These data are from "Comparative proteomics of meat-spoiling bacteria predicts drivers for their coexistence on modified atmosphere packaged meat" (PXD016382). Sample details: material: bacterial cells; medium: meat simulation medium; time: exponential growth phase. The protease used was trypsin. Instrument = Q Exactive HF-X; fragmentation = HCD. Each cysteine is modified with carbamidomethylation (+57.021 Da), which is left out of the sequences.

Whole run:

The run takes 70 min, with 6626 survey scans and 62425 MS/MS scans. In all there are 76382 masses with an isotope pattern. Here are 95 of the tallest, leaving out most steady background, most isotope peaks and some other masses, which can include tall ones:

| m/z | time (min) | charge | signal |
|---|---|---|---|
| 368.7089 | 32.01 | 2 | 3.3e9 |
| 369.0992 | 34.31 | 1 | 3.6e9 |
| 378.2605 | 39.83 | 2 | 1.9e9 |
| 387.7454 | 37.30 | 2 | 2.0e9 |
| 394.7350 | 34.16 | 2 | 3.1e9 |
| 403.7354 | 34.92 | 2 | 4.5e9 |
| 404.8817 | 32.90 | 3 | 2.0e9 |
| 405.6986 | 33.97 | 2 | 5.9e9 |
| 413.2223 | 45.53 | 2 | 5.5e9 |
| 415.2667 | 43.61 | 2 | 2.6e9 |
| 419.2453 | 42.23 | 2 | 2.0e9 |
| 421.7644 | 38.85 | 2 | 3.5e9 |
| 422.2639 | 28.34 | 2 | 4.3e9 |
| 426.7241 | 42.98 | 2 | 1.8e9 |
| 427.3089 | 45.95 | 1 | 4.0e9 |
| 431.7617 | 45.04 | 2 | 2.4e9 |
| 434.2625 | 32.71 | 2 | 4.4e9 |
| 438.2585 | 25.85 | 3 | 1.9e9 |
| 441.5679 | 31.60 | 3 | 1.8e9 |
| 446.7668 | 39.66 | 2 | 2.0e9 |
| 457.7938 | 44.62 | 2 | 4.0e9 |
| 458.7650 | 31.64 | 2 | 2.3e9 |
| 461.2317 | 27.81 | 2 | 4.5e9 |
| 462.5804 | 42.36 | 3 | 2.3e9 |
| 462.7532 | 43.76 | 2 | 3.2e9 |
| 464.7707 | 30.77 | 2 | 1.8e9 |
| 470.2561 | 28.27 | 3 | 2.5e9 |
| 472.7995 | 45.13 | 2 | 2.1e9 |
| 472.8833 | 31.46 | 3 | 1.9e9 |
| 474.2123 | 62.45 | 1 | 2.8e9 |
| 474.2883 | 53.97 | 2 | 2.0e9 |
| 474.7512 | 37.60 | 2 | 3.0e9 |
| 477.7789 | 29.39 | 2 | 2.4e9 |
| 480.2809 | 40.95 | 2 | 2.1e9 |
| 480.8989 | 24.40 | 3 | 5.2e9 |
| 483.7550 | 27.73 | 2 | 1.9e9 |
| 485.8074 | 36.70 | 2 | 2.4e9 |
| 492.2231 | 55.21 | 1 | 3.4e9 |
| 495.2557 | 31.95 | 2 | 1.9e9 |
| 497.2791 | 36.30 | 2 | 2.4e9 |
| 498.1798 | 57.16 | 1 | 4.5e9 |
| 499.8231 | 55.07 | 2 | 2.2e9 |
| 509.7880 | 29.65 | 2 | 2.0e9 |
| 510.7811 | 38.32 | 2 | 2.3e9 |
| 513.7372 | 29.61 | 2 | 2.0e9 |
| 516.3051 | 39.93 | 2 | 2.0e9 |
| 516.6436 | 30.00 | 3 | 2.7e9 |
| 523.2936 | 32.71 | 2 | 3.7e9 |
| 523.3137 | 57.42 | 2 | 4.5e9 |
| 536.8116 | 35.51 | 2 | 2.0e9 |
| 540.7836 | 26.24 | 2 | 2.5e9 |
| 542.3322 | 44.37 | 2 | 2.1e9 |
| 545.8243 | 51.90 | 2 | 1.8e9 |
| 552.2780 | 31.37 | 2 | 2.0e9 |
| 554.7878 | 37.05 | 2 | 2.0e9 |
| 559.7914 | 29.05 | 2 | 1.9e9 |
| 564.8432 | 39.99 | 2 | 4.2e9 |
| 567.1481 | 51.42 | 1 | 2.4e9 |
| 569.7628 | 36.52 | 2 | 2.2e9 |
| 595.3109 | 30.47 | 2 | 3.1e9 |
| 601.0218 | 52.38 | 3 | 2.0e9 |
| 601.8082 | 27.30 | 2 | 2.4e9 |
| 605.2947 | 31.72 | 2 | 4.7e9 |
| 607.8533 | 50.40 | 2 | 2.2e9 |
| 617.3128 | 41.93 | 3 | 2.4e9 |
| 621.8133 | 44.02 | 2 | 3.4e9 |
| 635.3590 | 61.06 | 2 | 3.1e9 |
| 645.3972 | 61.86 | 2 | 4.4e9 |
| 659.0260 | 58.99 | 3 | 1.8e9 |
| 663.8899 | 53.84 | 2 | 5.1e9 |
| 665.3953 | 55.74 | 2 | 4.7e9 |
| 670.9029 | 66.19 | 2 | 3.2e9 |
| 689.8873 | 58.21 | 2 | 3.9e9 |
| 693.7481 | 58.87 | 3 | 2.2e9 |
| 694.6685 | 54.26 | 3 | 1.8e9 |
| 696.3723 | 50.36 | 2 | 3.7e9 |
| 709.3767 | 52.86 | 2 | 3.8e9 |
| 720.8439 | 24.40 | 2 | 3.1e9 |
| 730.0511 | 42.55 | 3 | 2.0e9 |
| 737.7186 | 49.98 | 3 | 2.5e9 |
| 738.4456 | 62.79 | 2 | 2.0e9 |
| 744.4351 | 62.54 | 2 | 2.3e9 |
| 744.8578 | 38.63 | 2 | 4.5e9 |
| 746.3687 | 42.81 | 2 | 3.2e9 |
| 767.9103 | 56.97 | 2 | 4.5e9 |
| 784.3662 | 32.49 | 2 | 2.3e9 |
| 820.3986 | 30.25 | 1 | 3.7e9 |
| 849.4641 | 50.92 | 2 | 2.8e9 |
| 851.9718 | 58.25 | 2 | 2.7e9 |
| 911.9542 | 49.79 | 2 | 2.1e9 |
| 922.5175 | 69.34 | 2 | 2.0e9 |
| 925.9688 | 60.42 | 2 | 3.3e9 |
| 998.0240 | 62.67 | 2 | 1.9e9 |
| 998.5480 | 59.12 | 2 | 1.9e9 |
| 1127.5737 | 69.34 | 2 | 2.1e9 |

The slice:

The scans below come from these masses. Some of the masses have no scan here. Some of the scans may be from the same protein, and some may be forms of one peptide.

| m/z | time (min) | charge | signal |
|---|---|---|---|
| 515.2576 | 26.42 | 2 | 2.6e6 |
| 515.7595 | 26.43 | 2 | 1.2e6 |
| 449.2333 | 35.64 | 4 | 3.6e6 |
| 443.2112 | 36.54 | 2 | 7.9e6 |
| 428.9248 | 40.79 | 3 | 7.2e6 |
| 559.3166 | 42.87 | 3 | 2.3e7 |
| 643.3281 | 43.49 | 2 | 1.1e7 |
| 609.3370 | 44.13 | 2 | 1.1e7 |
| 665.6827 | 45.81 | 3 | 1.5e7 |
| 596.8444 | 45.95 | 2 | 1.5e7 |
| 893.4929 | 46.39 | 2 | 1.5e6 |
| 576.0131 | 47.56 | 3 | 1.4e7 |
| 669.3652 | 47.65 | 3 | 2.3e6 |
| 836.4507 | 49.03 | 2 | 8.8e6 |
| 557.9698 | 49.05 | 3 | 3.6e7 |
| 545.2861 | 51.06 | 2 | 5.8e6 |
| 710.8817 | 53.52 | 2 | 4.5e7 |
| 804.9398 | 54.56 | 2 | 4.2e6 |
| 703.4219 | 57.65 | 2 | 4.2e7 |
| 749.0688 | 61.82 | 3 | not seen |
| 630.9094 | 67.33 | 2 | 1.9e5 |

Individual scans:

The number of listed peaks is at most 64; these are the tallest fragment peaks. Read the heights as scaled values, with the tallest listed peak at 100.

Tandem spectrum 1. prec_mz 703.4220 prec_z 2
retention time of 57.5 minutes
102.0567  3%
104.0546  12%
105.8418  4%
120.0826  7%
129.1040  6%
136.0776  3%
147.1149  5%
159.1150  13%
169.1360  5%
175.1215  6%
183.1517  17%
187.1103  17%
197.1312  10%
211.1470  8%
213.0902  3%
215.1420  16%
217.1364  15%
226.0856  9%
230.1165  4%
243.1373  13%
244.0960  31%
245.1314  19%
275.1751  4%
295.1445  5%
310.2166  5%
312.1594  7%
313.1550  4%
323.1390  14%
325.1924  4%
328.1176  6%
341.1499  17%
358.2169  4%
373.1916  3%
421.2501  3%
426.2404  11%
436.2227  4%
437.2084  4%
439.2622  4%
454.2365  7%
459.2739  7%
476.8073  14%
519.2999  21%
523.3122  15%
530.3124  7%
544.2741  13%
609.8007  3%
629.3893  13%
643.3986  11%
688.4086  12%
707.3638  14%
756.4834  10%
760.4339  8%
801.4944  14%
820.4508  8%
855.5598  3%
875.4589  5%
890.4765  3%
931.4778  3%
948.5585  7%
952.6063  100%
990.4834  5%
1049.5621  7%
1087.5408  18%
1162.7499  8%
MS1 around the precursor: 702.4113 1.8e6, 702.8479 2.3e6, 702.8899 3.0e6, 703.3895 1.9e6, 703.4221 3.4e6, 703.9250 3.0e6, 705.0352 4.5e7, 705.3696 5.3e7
Possible peptides: {"ENPLPVILAGVQR": 0.99}
From: Uncharacterized protein (RAK27_14960, A0AAW9K5F7)
Ion assignments: y(1) 175.1215; y(4) 459.2739; y(5) 530.3124; y(6) 643.3986; y(7) 756.4834; y(8) 855.5598; y(9) 952.6063; y(9)++ 476.8073; y(11) 1162.7499; b(2) 244.0960; b(3) 341.1499; b(4) 454.2365; b(2)-H2O 226.0856; b(3)-H2O 323.1390; b(4)-H2O 436.2227; b(4)-NH3 437.2084; a(1) 102.0567; a(3) 313.1550; a(4) 426.2404; int LPV 310.2166; int NPL 325.1924
Likely also present: ELLTQLGMPFQK (2+), giving y(1) 147.1149; b(2) 243.1373; y(2) 275.1751; y(4) 519.2999; y(6) 707.3638; y(7) 820.4508; y(9) 1049.5621

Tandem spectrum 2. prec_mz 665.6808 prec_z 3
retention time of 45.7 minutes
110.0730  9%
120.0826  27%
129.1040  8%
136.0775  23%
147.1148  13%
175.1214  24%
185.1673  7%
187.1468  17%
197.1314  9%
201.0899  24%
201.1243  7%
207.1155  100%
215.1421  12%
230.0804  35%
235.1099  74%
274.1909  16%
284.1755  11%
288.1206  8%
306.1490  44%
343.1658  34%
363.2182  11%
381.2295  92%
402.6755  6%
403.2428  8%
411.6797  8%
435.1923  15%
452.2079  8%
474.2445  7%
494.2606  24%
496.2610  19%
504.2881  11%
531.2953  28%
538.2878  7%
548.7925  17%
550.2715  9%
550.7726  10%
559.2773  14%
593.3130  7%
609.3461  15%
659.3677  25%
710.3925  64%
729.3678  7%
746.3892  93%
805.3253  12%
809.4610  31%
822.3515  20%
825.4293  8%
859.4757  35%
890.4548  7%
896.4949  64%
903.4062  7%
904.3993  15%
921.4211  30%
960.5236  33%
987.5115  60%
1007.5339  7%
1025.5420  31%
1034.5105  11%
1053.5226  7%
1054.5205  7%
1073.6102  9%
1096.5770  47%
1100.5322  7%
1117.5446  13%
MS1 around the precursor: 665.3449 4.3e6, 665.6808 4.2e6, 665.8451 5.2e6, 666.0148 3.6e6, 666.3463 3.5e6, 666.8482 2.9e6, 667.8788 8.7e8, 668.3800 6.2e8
Possible peptides: {"QTEHYYVLTLSQQEVR isolated at M+1": 0.99}
From: Uncharacterized protein (RAK27_14960, A0AAW9K5F7)
Ion assignments: y(1) 175.1214; y(2) 274.1909; y(4) 531.2953; y(6) 746.3892; y(7) 859.4757; y(8) 960.5236; y(9) 1073.6102; b(6) 822.3515; b(6)++ 411.6797; b(7) 921.4211; b(8) 1034.5105; y(6)-NH3 729.3678; y(11)-H2O++ 659.3677; b(6)-NH3 805.3253; b(6)-H2O++ 402.6755; b(7)-H2O 903.4062; b(7)-NH3 904.3993; b(7)-H2O++ 452.2079; b(9)-H2O 1117.5446; b(9)-H2O++ 559.2773; immonium H 110.0730; immonium Y 136.0775

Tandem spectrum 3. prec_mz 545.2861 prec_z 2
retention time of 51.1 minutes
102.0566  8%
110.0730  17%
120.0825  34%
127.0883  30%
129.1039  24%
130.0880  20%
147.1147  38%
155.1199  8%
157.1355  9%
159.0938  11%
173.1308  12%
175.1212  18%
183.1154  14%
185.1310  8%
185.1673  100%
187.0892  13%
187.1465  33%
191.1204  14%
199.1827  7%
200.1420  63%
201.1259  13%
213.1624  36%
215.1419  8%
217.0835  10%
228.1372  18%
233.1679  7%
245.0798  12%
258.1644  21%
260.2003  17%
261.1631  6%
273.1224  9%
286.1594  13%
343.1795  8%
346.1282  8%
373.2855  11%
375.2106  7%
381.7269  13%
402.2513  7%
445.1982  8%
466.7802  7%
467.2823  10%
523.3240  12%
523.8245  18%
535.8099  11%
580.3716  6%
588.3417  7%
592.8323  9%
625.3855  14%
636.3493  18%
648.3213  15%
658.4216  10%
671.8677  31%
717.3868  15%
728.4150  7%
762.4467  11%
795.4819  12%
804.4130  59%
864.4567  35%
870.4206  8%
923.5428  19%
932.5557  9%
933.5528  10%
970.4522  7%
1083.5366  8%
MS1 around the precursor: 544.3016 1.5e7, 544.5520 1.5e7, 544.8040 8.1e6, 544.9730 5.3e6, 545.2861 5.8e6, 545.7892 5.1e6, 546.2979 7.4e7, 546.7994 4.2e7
Possible peptides: {"VWGVMDNLR": 0.90}
From: Uncharacterized protein (RAK27_14960, A0AAW9K5F7)
Ion assignments: y(1) 175.1212; y(3) 402.2513; y(5) 648.3213; y(7) 804.4130; b(2) 286.1594; b(3) 343.1795; a(2) 258.1644; immonium W 159.0938

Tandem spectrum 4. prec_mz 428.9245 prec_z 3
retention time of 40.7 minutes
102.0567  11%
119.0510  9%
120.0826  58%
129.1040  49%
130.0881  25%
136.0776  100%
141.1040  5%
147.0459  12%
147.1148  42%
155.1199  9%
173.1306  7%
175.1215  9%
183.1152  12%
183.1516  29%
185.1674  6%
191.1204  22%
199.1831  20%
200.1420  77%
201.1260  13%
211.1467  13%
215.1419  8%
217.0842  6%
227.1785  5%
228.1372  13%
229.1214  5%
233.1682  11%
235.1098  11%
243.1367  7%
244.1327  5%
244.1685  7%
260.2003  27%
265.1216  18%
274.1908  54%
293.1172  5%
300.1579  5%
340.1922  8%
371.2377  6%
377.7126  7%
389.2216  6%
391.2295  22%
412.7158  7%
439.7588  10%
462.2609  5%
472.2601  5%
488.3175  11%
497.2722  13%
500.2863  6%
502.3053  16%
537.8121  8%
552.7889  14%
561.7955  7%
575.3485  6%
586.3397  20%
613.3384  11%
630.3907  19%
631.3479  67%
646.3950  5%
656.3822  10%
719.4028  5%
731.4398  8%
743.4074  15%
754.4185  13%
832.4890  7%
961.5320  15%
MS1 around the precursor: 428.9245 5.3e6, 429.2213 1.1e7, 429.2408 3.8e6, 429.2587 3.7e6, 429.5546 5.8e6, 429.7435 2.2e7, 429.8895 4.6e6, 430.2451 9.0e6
Possible peptides: {"LPIEIEKDTVK": 0.99}
From: Uncharacterized protein (RAK27_14960, A0AAW9K5F7)
Ion assignments: y(1) 147.1148; y(4) 462.2609; y(6) 719.4028; y(7) 832.4890; y(8) 961.5320; y(9)++ 537.8121; y(10)++ 586.3397; y(10)+++ 391.2295; b(2) 211.1467; y(1)-H2O 129.1040; y(1)-NH3 130.0881; y(8)-H2O++ 472.2601; a(2) 183.1516; immonium E 102.0567

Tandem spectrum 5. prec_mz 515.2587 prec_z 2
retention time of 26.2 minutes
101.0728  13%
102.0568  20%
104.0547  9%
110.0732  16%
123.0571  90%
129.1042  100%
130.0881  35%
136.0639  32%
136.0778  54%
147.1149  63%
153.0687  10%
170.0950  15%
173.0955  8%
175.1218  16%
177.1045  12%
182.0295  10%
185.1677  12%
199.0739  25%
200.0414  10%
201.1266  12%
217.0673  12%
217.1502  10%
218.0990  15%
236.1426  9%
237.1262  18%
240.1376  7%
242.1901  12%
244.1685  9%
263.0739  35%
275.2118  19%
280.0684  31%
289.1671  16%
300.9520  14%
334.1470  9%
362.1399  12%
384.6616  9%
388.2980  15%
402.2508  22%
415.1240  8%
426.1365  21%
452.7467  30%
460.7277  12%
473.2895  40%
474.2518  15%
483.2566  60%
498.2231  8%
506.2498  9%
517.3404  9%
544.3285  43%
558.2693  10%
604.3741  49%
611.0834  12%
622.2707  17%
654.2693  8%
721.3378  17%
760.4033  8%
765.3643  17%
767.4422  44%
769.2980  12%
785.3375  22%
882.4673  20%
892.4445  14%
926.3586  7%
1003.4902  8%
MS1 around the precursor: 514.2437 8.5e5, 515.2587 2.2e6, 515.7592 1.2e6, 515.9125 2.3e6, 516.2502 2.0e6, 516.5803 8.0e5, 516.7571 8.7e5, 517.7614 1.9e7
Possible peptides: {"M(ox)DYSELKK": 0.99}
From: Uncharacterized protein (RAK27_14960, A0AAW9K5F7)
Ion assignments: y(1) 147.1149; y(2) 275.2118; y(3) 388.2980; y(4) 517.3404; y(5) 604.3741; y(6) 767.4422; y(7) 882.4673; b(2) 263.0739; b(3) 426.1365; y(1)-H2O 129.1042; y(1)-NH3 130.0881; b(2)-CH4SO 199.0739; b(3)-CH4SO 362.1399; precursor-CH4SO++ 483.2566; precursor-H2O++ 506.2498; immonium E 102.0568; immonium M 104.0547; immonium Y 136.0778

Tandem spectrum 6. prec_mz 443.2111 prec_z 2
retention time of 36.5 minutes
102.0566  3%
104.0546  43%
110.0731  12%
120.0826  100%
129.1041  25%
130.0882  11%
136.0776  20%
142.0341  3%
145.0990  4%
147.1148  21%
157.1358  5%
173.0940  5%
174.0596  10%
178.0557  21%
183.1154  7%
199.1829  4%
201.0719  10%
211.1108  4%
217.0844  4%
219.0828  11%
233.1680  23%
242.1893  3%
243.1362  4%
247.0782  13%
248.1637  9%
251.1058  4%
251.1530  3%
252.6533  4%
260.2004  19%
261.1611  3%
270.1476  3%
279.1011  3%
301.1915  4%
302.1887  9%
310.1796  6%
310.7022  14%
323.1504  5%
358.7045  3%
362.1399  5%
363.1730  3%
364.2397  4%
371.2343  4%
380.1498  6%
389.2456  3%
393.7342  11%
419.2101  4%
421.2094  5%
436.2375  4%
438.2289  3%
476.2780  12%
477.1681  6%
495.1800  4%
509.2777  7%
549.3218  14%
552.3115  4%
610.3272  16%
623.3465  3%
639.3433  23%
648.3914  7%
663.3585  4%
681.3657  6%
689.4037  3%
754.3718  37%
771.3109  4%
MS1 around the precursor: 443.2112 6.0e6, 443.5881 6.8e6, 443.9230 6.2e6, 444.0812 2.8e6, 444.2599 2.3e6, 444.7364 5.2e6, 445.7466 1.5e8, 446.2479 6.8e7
Possible peptides: {"MDYSELK": 0.98}
From: Uncharacterized protein (RAK27_14960, A0AAW9K5F7)
Ion assignments: y(1) 147.1148; y(2) 260.2004; y(3) 389.2456; y(4) 476.2780; y(5) 639.3433; y(6) 754.3718; b(2) 247.0782; y(1)-H2O 129.1041; y(1)-NH3 130.0882; y(2)-H2O 242.1893; y(3)-H2O 371.2343; a(2) 219.0828; int YSE-H2O 362.1399; int YSE 380.1498; int DYSE 495.1800; immonium E 102.0566; immonium M 104.0546; immonium Y 136.0776

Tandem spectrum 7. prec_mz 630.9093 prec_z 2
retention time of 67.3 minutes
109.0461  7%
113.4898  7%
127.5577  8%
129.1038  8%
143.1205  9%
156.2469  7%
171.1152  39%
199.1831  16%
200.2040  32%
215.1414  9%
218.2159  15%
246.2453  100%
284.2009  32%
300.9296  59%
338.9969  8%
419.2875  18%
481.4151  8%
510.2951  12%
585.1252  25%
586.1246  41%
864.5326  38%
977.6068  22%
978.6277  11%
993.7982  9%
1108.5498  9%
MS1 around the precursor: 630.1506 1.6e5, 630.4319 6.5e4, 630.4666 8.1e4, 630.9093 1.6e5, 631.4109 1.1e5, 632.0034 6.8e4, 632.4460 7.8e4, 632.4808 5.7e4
Possible peptides: {"VALIGALLSLYK": 0.90}
From: Putative hemin transport system permease protein HrtB (RAK27_06175, A0AAW9JSI2)
Ion assignments: y(4) 510.2951; y(8) 864.5326; y(9) 977.6068; b(2) 171.1152; b(3) 284.2009; y(1)-H2O 129.1038; a(2) 143.1205

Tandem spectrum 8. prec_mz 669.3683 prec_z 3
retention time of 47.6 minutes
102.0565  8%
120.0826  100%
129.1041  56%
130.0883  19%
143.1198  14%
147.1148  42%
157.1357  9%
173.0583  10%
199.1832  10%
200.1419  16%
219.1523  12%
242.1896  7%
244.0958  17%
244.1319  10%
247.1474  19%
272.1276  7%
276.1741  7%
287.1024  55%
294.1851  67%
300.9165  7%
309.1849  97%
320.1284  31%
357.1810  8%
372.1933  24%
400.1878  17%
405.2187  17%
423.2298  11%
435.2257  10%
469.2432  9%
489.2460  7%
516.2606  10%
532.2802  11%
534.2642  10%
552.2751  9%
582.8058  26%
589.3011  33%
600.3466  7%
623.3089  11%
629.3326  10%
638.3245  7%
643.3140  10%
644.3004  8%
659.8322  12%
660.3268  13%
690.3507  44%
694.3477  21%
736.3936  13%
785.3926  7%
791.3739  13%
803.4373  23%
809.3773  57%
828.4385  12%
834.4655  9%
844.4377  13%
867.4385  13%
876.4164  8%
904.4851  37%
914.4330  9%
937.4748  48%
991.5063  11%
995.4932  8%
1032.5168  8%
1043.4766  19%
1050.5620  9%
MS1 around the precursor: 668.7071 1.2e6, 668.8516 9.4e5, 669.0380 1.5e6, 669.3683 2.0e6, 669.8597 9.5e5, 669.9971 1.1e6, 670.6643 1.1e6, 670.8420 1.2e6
Possible peptides: {"LKADATPLSIQMSTISNSK isolated at M+1": 0.85, "something else": 0.15}
From: Putative hemin transport system permease protein HrtB (RAK27_06175, A0AAW9JSI2)
Ion assignments: y(1) 147.1148; y(4) 435.2257; y(7) 736.3936; y(8) 867.4385; y(9) 995.4932; b(2) 242.1896; b(6) 600.3466; y(1)-H2O 129.1041; y(1)-NH3 130.0883; y(9)-H2O++ 489.2460; y(11)-H2O++ 589.3011

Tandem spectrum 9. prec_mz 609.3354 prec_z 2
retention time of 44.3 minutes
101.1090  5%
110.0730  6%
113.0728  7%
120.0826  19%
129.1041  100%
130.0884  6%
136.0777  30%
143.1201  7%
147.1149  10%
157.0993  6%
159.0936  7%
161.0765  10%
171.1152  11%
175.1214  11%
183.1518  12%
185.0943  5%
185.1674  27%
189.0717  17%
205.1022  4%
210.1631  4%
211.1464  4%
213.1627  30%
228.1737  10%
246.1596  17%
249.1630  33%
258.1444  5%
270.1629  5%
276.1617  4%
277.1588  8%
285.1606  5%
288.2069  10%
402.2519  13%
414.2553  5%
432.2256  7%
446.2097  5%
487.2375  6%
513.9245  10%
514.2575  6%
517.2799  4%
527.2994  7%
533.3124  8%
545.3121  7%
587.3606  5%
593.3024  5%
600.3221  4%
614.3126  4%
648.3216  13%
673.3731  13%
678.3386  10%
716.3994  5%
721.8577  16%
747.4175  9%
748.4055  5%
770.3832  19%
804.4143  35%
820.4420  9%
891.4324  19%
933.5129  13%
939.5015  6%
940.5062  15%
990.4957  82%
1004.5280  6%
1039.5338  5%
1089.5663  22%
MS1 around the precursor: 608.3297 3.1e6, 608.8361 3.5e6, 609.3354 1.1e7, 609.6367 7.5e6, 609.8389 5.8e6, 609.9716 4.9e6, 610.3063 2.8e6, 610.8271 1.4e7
Against scan 3, the neutral mass is about 128.10 Da heavier. The peaks in common include scan 3's y(1), y(3), y(5) and y(7). Shifted by that mass: scan 3's b(2) to 414.2553 (b(3) here).
Possible peptides: {"KVWGVMDNLR": 0.99}
From: Uncharacterized protein (RAK27_14960, A0AAW9K5F7)
Ion assignments: y(1) 175.1214; y(2) 288.2069; y(3) 402.2519; y(4) 517.2799; y(5) 648.3216; y(7) 804.4143; y(8) 990.4957; y(9) 1089.5663; b(2) 228.1737; b(3) 414.2553; y(8)-NH3++ 487.2375; b(2)-H2O 210.1631; b(2)-NH3 211.1464; a(1) 101.1090; immonium W 159.0936

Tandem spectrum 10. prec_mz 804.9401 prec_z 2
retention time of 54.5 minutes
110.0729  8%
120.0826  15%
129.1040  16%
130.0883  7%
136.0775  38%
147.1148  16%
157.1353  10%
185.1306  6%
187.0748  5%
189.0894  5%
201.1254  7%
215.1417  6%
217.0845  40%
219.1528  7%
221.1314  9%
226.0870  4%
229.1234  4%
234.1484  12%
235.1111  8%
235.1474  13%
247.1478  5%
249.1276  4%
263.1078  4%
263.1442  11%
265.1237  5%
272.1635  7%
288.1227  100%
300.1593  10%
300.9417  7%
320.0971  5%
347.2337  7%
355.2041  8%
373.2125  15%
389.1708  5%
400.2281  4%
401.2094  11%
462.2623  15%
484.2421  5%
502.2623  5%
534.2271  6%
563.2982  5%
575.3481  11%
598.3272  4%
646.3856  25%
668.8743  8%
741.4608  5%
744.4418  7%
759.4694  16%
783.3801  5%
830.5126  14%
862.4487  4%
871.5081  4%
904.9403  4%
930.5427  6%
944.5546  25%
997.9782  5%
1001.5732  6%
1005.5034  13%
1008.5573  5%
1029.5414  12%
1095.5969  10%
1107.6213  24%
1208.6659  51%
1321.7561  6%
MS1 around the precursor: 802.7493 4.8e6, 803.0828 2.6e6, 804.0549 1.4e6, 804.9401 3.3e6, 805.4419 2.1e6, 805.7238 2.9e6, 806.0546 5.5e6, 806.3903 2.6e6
Possible peptides: {"TDAITYNAIALDISK": 0.99}
From: Putative hemin transport system permease protein HrtB (RAK27_06175, A0AAW9JSI2)
Ion assignments: y(1) 147.1148; y(2) 234.1484; y(3) 347.2337; y(4) 462.2623; y(5) 575.3481; y(6) 646.3856; y(7) 759.4694; y(8) 830.5126; y(9) 944.5546; y(10) 1107.6213; y(11) 1208.6659; y(12) 1321.7561; b(2) 217.0845; b(3) 288.1227; b(4) 401.2094; b(5) 502.2623; y(1)-H2O 129.1040; y(1)-NH3 130.0883; y(7)-H2O 741.4608; b(5)-H2O 484.2421; a(2) 189.0894; a(4) 373.2125; int AI-CO 157.1353; int AI 185.1306; int DA 187.0748; int IS 201.1254; int IT 215.1417; int LD 229.1234; int TY 265.1237; int DAI 300.1593; immonium Y 136.0775

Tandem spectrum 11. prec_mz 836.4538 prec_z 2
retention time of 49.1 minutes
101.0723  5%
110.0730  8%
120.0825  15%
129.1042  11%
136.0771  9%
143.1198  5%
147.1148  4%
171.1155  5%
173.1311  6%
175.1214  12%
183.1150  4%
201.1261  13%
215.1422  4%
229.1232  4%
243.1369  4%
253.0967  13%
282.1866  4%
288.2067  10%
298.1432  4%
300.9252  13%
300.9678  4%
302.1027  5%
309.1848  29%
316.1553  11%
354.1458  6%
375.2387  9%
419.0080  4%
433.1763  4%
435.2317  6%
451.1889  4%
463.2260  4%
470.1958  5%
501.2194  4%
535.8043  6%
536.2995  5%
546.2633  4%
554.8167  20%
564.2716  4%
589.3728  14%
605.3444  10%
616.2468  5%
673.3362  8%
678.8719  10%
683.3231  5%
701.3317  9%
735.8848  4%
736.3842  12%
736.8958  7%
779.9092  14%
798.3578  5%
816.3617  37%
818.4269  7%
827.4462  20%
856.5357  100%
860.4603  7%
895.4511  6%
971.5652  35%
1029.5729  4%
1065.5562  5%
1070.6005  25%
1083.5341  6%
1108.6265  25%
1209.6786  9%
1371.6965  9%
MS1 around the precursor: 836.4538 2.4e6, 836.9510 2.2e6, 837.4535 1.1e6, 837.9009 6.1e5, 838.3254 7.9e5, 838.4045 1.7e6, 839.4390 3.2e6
Possible peptides: {"ISDFTHDPAVTISLR": 0.99}
From: Uncharacterized protein (RAK27_14960, A0AAW9K5F7)
Ion assignments: y(1) 175.1214; y(2) 288.2067; y(3) 375.2387; y(5) 589.3728; y(8) 856.5357; y(9) 971.5652; y(10) 1108.6265; y(10)++ 554.8167; y(11) 1209.6786; y(11)++ 605.3444; y(12)++ 678.8719; y(13)++ 736.3842; y(14)++ 779.9092; b(2) 201.1261; b(3) 316.1553; b(4) 463.2260; b(5) 564.2716; b(6) 701.3317; b(7) 816.3617; b(10) 1083.5341; b(2)-H2O 183.1150; b(3)-H2O 298.1432; b(5)-H2O 546.2633; b(6)-H2O 683.3231; b(7)-H2O 798.3578; a(2) 173.1311; a(4) 435.2317; a(6) 673.3362; precursor-H2O++ 827.4462; int AV-CO 143.1198; int AV 171.1155; int TI 215.1422; int HD 253.0967; int THD 354.1458; int SDFT 451.1889; int DFTH 501.2194; immonium H 110.0730; immonium F 120.0825

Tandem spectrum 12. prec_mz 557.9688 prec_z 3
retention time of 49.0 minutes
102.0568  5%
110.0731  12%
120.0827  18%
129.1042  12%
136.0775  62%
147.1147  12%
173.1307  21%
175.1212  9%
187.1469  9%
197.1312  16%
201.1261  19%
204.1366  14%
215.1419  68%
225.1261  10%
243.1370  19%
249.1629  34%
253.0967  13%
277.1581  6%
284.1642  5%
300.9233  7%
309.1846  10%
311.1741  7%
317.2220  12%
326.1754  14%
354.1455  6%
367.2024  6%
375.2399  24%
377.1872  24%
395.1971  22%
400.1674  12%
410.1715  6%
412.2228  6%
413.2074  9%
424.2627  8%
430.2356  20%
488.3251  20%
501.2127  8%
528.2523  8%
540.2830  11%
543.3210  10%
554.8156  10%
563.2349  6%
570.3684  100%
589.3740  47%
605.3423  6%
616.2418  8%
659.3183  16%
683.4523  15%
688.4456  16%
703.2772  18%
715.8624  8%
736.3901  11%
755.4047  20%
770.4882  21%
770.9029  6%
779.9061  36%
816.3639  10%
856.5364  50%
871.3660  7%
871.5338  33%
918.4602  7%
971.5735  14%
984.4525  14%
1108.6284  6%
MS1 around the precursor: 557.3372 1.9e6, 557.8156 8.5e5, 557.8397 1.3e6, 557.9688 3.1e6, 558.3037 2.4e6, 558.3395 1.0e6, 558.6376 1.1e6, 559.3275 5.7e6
The same neutral mass as scan 11, at another charge and at about the same time. Recurring here: scan 11's y(5), y(8), y(9), y(10), y(10)++, y(11)++, y(13)++ and y(14)++.
Possible peptides: {"ISDFTHDPAVTISLR": 0.99}
From: Uncharacterized protein (RAK27_14960, A0AAW9K5F7)
Ion assignments: y(1) 175.1212; y(3) 375.2399; y(4) 488.3251; y(5) 589.3740; y(6) 688.4456; y(8) 856.5364; y(9) 971.5735; y(10) 1108.6284; y(10)++ 554.8156; y(11)++ 605.3423; y(13)++ 736.3901; y(14)++ 779.9061; b(2) 201.1261; b(7) 816.3639; b(9) 984.4525; y(14)-H2O++ 770.9029; a(2) 173.1307; int THD 354.1455; int DFTH 501.2127; immonium H 110.0731; immonium F 120.0827
Likely also present: ELTSLPGVGIK (2+), giving y(1) 147.1147; b(2) 243.1370; y(3) 317.2220; y(6) 570.3684; y(7) 683.4523; y(8) 770.4882; y(9) 871.5338

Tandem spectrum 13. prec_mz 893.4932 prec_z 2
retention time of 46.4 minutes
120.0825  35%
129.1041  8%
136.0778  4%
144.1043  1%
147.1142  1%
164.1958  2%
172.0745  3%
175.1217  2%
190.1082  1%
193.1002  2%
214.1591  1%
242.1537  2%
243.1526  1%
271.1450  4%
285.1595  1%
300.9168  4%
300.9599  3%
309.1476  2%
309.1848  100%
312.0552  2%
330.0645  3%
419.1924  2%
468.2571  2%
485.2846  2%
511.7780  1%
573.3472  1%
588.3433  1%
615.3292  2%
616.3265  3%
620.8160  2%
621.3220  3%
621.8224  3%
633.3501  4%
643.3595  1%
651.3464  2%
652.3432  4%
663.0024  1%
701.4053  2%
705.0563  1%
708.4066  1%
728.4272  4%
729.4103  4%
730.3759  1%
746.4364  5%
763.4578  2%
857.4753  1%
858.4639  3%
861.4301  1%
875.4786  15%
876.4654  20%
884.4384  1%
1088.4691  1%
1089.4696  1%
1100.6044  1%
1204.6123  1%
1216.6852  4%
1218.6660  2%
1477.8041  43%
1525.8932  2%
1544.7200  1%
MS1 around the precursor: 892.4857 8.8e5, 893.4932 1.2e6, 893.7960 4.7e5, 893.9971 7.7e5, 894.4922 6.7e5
Possible peptides: unidentified

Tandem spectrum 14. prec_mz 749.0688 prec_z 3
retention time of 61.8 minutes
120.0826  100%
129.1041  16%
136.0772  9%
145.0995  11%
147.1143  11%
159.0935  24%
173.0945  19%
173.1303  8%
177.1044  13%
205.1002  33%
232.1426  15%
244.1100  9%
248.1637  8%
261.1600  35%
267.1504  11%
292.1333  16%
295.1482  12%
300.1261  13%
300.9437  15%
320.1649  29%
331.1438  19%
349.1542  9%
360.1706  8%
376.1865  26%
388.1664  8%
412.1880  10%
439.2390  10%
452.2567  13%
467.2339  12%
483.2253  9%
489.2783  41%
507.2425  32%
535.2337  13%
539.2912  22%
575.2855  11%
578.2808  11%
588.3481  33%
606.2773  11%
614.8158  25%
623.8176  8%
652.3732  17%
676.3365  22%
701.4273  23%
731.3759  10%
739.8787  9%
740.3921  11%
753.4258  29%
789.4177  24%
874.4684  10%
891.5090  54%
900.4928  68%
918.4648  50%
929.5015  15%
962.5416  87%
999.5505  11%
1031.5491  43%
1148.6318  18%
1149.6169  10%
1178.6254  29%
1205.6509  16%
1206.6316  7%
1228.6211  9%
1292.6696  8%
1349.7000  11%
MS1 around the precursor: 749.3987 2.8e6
Possible peptides: {"IGDSIKDTVSETVFTISGFTK": 0.90}
From: Putative hemin transport system permease protein HrtB (RAK27_06175, A0AAW9JSI2)
Ion assignments: y(1) 147.1143; y(2) 248.1637; y(4) 452.2567; y(5) 539.2912; y(6) 652.3732; y(7) 753.4258; y(8) 900.4928; y(9) 999.5505; b(9) 929.5015; b(12)++ 623.8176; y(1)-H2O 129.1041; b(12)-H2O 1228.6211; b(12)-H2O++ 614.8158; int SGF 292.1333; immonium F 120.0826

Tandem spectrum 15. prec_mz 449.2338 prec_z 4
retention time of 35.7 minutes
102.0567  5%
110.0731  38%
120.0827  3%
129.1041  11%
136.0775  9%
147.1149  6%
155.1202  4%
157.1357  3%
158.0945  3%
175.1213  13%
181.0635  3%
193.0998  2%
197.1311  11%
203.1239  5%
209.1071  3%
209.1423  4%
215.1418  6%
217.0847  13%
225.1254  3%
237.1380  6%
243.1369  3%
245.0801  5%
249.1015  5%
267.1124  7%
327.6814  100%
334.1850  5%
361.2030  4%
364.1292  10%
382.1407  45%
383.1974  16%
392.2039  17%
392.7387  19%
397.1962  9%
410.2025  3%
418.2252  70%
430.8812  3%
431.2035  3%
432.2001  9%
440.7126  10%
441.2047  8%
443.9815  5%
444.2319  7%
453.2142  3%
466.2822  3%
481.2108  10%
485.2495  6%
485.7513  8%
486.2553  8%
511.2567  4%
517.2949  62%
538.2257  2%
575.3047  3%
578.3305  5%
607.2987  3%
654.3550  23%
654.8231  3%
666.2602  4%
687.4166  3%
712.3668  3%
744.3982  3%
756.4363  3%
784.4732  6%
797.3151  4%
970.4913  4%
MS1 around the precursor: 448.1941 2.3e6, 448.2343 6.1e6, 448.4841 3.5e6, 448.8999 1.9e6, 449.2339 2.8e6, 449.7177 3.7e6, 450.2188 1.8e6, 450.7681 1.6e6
Possible peptides: no peptide assigned

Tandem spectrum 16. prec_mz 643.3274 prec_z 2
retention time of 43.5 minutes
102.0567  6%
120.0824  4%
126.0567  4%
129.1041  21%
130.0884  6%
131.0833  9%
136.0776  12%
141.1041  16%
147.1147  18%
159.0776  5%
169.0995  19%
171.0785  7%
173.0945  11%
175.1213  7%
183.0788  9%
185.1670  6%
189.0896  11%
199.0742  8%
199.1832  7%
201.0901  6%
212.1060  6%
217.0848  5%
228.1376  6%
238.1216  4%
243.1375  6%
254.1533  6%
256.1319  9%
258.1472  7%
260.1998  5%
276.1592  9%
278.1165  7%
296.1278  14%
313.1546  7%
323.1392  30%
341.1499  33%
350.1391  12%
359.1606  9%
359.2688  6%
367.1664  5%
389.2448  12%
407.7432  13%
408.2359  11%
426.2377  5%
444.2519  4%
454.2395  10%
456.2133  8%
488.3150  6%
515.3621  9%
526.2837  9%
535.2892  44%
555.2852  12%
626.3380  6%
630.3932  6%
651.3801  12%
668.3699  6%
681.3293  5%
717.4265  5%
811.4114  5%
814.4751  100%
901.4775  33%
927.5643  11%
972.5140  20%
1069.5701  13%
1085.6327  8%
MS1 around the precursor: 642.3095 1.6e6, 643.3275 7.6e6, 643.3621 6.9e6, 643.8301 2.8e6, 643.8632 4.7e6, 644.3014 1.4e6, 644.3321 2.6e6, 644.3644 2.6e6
Possible peptides: {"ESPASYYVLEK": 0.99}
From: Putative hemin transport system permease protein HrtB (RAK27_06175, A0AAW9JSI2)
Ion assignments: y(1) 147.1147; y(2) 276.1592; y(3) 389.2448; y(4) 488.3150; y(5) 651.3801; y(7) 901.4775; y(8) 972.5140; y(9) 1069.5701; y(9)++ 535.2892; b(2) 217.0848; y(1)-H2O 129.1041; y(1)-NH3 130.0884; y(2)-H2O 258.1472; y(9)-H2O++ 526.2837; b(2)-H2O 199.0742; b(3)-H2O 296.1278; b(4)-H2O 367.1664; a(1) 102.0567; a(2) 189.0896; int SPA-H2O 238.1216; int SPA 256.1319; int PASYYV 681.3293; immonium Y 136.0776

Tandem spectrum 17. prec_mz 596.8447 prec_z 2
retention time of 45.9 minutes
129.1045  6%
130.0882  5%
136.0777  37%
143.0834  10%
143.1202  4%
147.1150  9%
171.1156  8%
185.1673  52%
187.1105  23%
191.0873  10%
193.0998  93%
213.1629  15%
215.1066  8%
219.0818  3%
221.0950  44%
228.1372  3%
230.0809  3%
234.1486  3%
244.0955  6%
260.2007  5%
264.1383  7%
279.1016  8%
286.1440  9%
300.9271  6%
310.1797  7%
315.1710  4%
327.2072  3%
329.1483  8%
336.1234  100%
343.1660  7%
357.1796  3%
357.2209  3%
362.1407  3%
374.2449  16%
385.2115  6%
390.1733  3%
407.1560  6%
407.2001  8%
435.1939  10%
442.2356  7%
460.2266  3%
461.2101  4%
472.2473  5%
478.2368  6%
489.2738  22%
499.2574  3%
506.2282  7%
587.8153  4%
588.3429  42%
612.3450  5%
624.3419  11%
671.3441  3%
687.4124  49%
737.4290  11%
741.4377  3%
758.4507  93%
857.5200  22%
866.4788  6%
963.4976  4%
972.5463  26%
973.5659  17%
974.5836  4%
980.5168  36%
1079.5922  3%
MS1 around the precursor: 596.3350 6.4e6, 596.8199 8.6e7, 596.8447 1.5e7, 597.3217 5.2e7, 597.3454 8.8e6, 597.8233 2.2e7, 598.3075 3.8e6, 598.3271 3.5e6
Possible peptides: {"LVNELSNIYK": 0.90}
From: Uncharacterized protein (RAK27_14960, A0AAW9K5F7)
Ion assignments: y(1) 147.1150; y(2) 310.1797; y(5) 624.3419; y(6) 737.4290; y(7) 866.4788; y(8) 980.5168; y(9) 1079.5922; b(2) 213.1629; b(3) 327.2072; y(1)-H2O 129.1045; y(1)-NH3 130.0882; y(8)-NH3 963.4976; a(2) 185.1673; int LSN 315.1710; int VNE 343.1660; int NEL 357.1796; int SNIY 478.2368; immonium Y 136.0777
Likely also present: GYDVAVVDNLK (2+), giving b(2) 221.0950; y(2) 260.2007; b(3) 336.1234; y(3) 374.2449; b(4) 435.1939; y(4) 489.2738; b(5) 506.2282; y(5) 588.3429; y(6) 687.4124; y(7) 758.4507; y(8) 857.5200; y(9) 972.5463

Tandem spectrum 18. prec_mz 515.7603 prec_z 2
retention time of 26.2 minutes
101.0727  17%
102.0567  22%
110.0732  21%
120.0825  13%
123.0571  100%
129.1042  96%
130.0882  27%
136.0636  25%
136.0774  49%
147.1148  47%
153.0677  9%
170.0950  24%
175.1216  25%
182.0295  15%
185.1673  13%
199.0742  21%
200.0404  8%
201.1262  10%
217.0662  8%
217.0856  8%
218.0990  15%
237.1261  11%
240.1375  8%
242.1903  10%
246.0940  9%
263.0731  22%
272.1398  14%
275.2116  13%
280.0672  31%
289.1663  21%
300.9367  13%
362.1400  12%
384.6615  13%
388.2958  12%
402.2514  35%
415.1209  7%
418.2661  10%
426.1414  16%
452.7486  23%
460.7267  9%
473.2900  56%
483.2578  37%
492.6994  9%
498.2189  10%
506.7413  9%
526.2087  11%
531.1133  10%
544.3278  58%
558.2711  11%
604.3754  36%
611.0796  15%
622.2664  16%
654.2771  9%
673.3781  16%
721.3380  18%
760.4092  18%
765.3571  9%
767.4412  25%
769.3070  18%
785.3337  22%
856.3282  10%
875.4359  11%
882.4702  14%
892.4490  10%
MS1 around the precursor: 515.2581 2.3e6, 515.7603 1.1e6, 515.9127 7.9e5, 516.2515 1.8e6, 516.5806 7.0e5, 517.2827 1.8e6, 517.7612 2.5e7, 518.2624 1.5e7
Possible peptides: {"M(ox)DYSELKK isolated at M+1": 0.99}
From: Uncharacterized protein (RAK27_14960, A0AAW9K5F7)
Ion assignments: y(1) 147.1148; y(2) 275.2116; y(3) 388.2958; y(5) 604.3754; y(6) 767.4412; y(7) 882.4702; b(2) 263.0731; b(3) 426.1414; y(1)-H2O 129.1042; y(1)-NH3 130.0882; b(2)-CH4SO 199.0742; b(3)-CH4SO 362.1400; precursor-CH4SO++ 483.2578; precursor-NH3++ 506.7413; immonium E 102.0567; immonium Y 136.0774

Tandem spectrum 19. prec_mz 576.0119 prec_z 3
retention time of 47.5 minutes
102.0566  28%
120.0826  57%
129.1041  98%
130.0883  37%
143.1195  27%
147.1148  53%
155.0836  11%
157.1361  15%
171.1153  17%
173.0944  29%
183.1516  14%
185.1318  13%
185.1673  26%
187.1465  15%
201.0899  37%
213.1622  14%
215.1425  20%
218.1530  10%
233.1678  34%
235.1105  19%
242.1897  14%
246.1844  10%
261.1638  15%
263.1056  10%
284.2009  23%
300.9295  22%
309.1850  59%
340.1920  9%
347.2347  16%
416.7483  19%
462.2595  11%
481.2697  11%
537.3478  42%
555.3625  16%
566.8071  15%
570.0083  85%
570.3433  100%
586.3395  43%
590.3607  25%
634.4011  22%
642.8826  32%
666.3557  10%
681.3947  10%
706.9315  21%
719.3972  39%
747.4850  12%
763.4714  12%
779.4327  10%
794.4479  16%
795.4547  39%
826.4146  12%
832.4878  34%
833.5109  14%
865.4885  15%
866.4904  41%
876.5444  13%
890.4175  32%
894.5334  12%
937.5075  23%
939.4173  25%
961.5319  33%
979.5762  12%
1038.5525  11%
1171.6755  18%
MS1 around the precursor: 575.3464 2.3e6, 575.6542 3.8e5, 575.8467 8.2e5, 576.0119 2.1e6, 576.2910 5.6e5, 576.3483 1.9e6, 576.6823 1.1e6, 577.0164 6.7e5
Against scan 4, this peptide measures about 441.26 Da heavier. Shared peaks include that scan's y(1), y(4), y(6), y(7), y(8) and y(10)++.
Possible peptides: {"EAIKLPIEIEKDTVK": 0.99}
From: Uncharacterized protein (RAK27_14960, A0AAW9K5F7)
Ion assignments: y(1) 147.1148; y(2) 246.1844; y(3) 347.2347; y(4) 462.2595; y(5) 590.3607; y(6) 719.3972; y(7) 832.4878; y(7)++ 416.7483; y(8) 961.5319; y(8)++ 481.2697; y(10) 1171.6755; y(10)++ 586.3395; y(11)++ 642.8826; y(12)++ 706.9315; y(13)++ 763.4714; b(2) 201.0899; b(5) 555.3625; b(8) 894.5334; y(1)-H2O 129.1041; y(1)-NH3 130.0883; b(5)-H2O 537.3478; b(6)-H2O 634.4011; b(7)-H2O 747.4850; b(12)-H2O++ 681.3947; a(1) 102.0566; a(2) 173.0944; precursor-H2O+++ 570.0083; int AI-CO 157.1361; int AI 185.1318; int IK 242.1897; int PIE 340.1920; precursor-H2O+++ isotope 570.3433

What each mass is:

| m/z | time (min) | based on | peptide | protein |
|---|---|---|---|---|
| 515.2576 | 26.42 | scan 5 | M(ox)DYSELKK | Uncharacterized protein (A0AAW9K5F7) |
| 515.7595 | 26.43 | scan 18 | M(ox)DYSELKK isolated at M+1 | Uncharacterized protein (A0AAW9K5F7) |
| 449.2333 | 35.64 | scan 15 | unknown | - |
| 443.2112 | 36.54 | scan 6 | MDYSELK | Uncharacterized protein (A0AAW9K5F7) |
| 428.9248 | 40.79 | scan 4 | LPIEIEKDTVK | Uncharacterized protein (A0AAW9K5F7) |
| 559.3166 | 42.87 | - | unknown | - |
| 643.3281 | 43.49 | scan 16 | ESPASYYVLEK | Putative hemin transport system permease protein HrtB (A0AAW9JSI2) |
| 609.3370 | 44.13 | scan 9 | KVWGVMDNLR | Uncharacterized protein (A0AAW9K5F7) |
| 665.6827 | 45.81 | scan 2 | QTEHYYVLTLSQQEVR isolated at M+1 | Uncharacterized protein (A0AAW9K5F7) |
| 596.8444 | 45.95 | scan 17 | LVNELSNIYK | Uncharacterized protein (A0AAW9K5F7) |
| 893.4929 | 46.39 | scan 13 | unknown | - |
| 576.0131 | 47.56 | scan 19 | EAIKLPIEIEKDTVK | Uncharacterized protein (A0AAW9K5F7) |
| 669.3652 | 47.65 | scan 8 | LKADATPLSIQMSTISNSK isolated at M+1 | Putative hemin transport system permease protein HrtB (A0AAW9JSI2) |
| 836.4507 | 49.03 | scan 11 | ISDFTHDPAVTISLR | Uncharacterized protein (A0AAW9K5F7) |
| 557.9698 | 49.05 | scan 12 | ISDFTHDPAVTISLR | Uncharacterized protein (A0AAW9K5F7) |
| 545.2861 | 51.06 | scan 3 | VWGVMDNLR | Uncharacterized protein (A0AAW9K5F7) |
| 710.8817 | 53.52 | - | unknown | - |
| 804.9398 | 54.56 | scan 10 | TDAITYNAIALDISK | Putative hemin transport system permease protein HrtB (A0AAW9JSI2) |
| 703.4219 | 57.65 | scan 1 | ENPLPVILAGVQR | Uncharacterized protein (A0AAW9K5F7) |
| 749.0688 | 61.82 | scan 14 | IGDSIKDTVSETVFTISGFTK | Putative hemin transport system permease protein HrtB (A0AAW9JSI2) |
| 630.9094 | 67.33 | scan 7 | VALIGALLSLYK | Putative hemin transport system permease protein HrtB (A0AAW9JSI2) |

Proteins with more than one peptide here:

- Scans 1, 2, 3, 4, 5, 6, 9, 11, 12, 17, 18 and 19: 10 peptides of Uncharacterized protein (RAK27_14960, A0AAW9K5F7). These scans cover residues 1-23, 57-66, 91-105, 121-136, 196-208 and 273-282 of its 359 residues.
- Scans 7, 8, 10, 14 and 16: 5 peptides of Putative hemin transport system permease protein HrtB (RAK27_06175, A0AAW9JSI2). These scans cover residues 49-59, 82-100, 148-168, 194-208 and 337-348 of its 362 residues.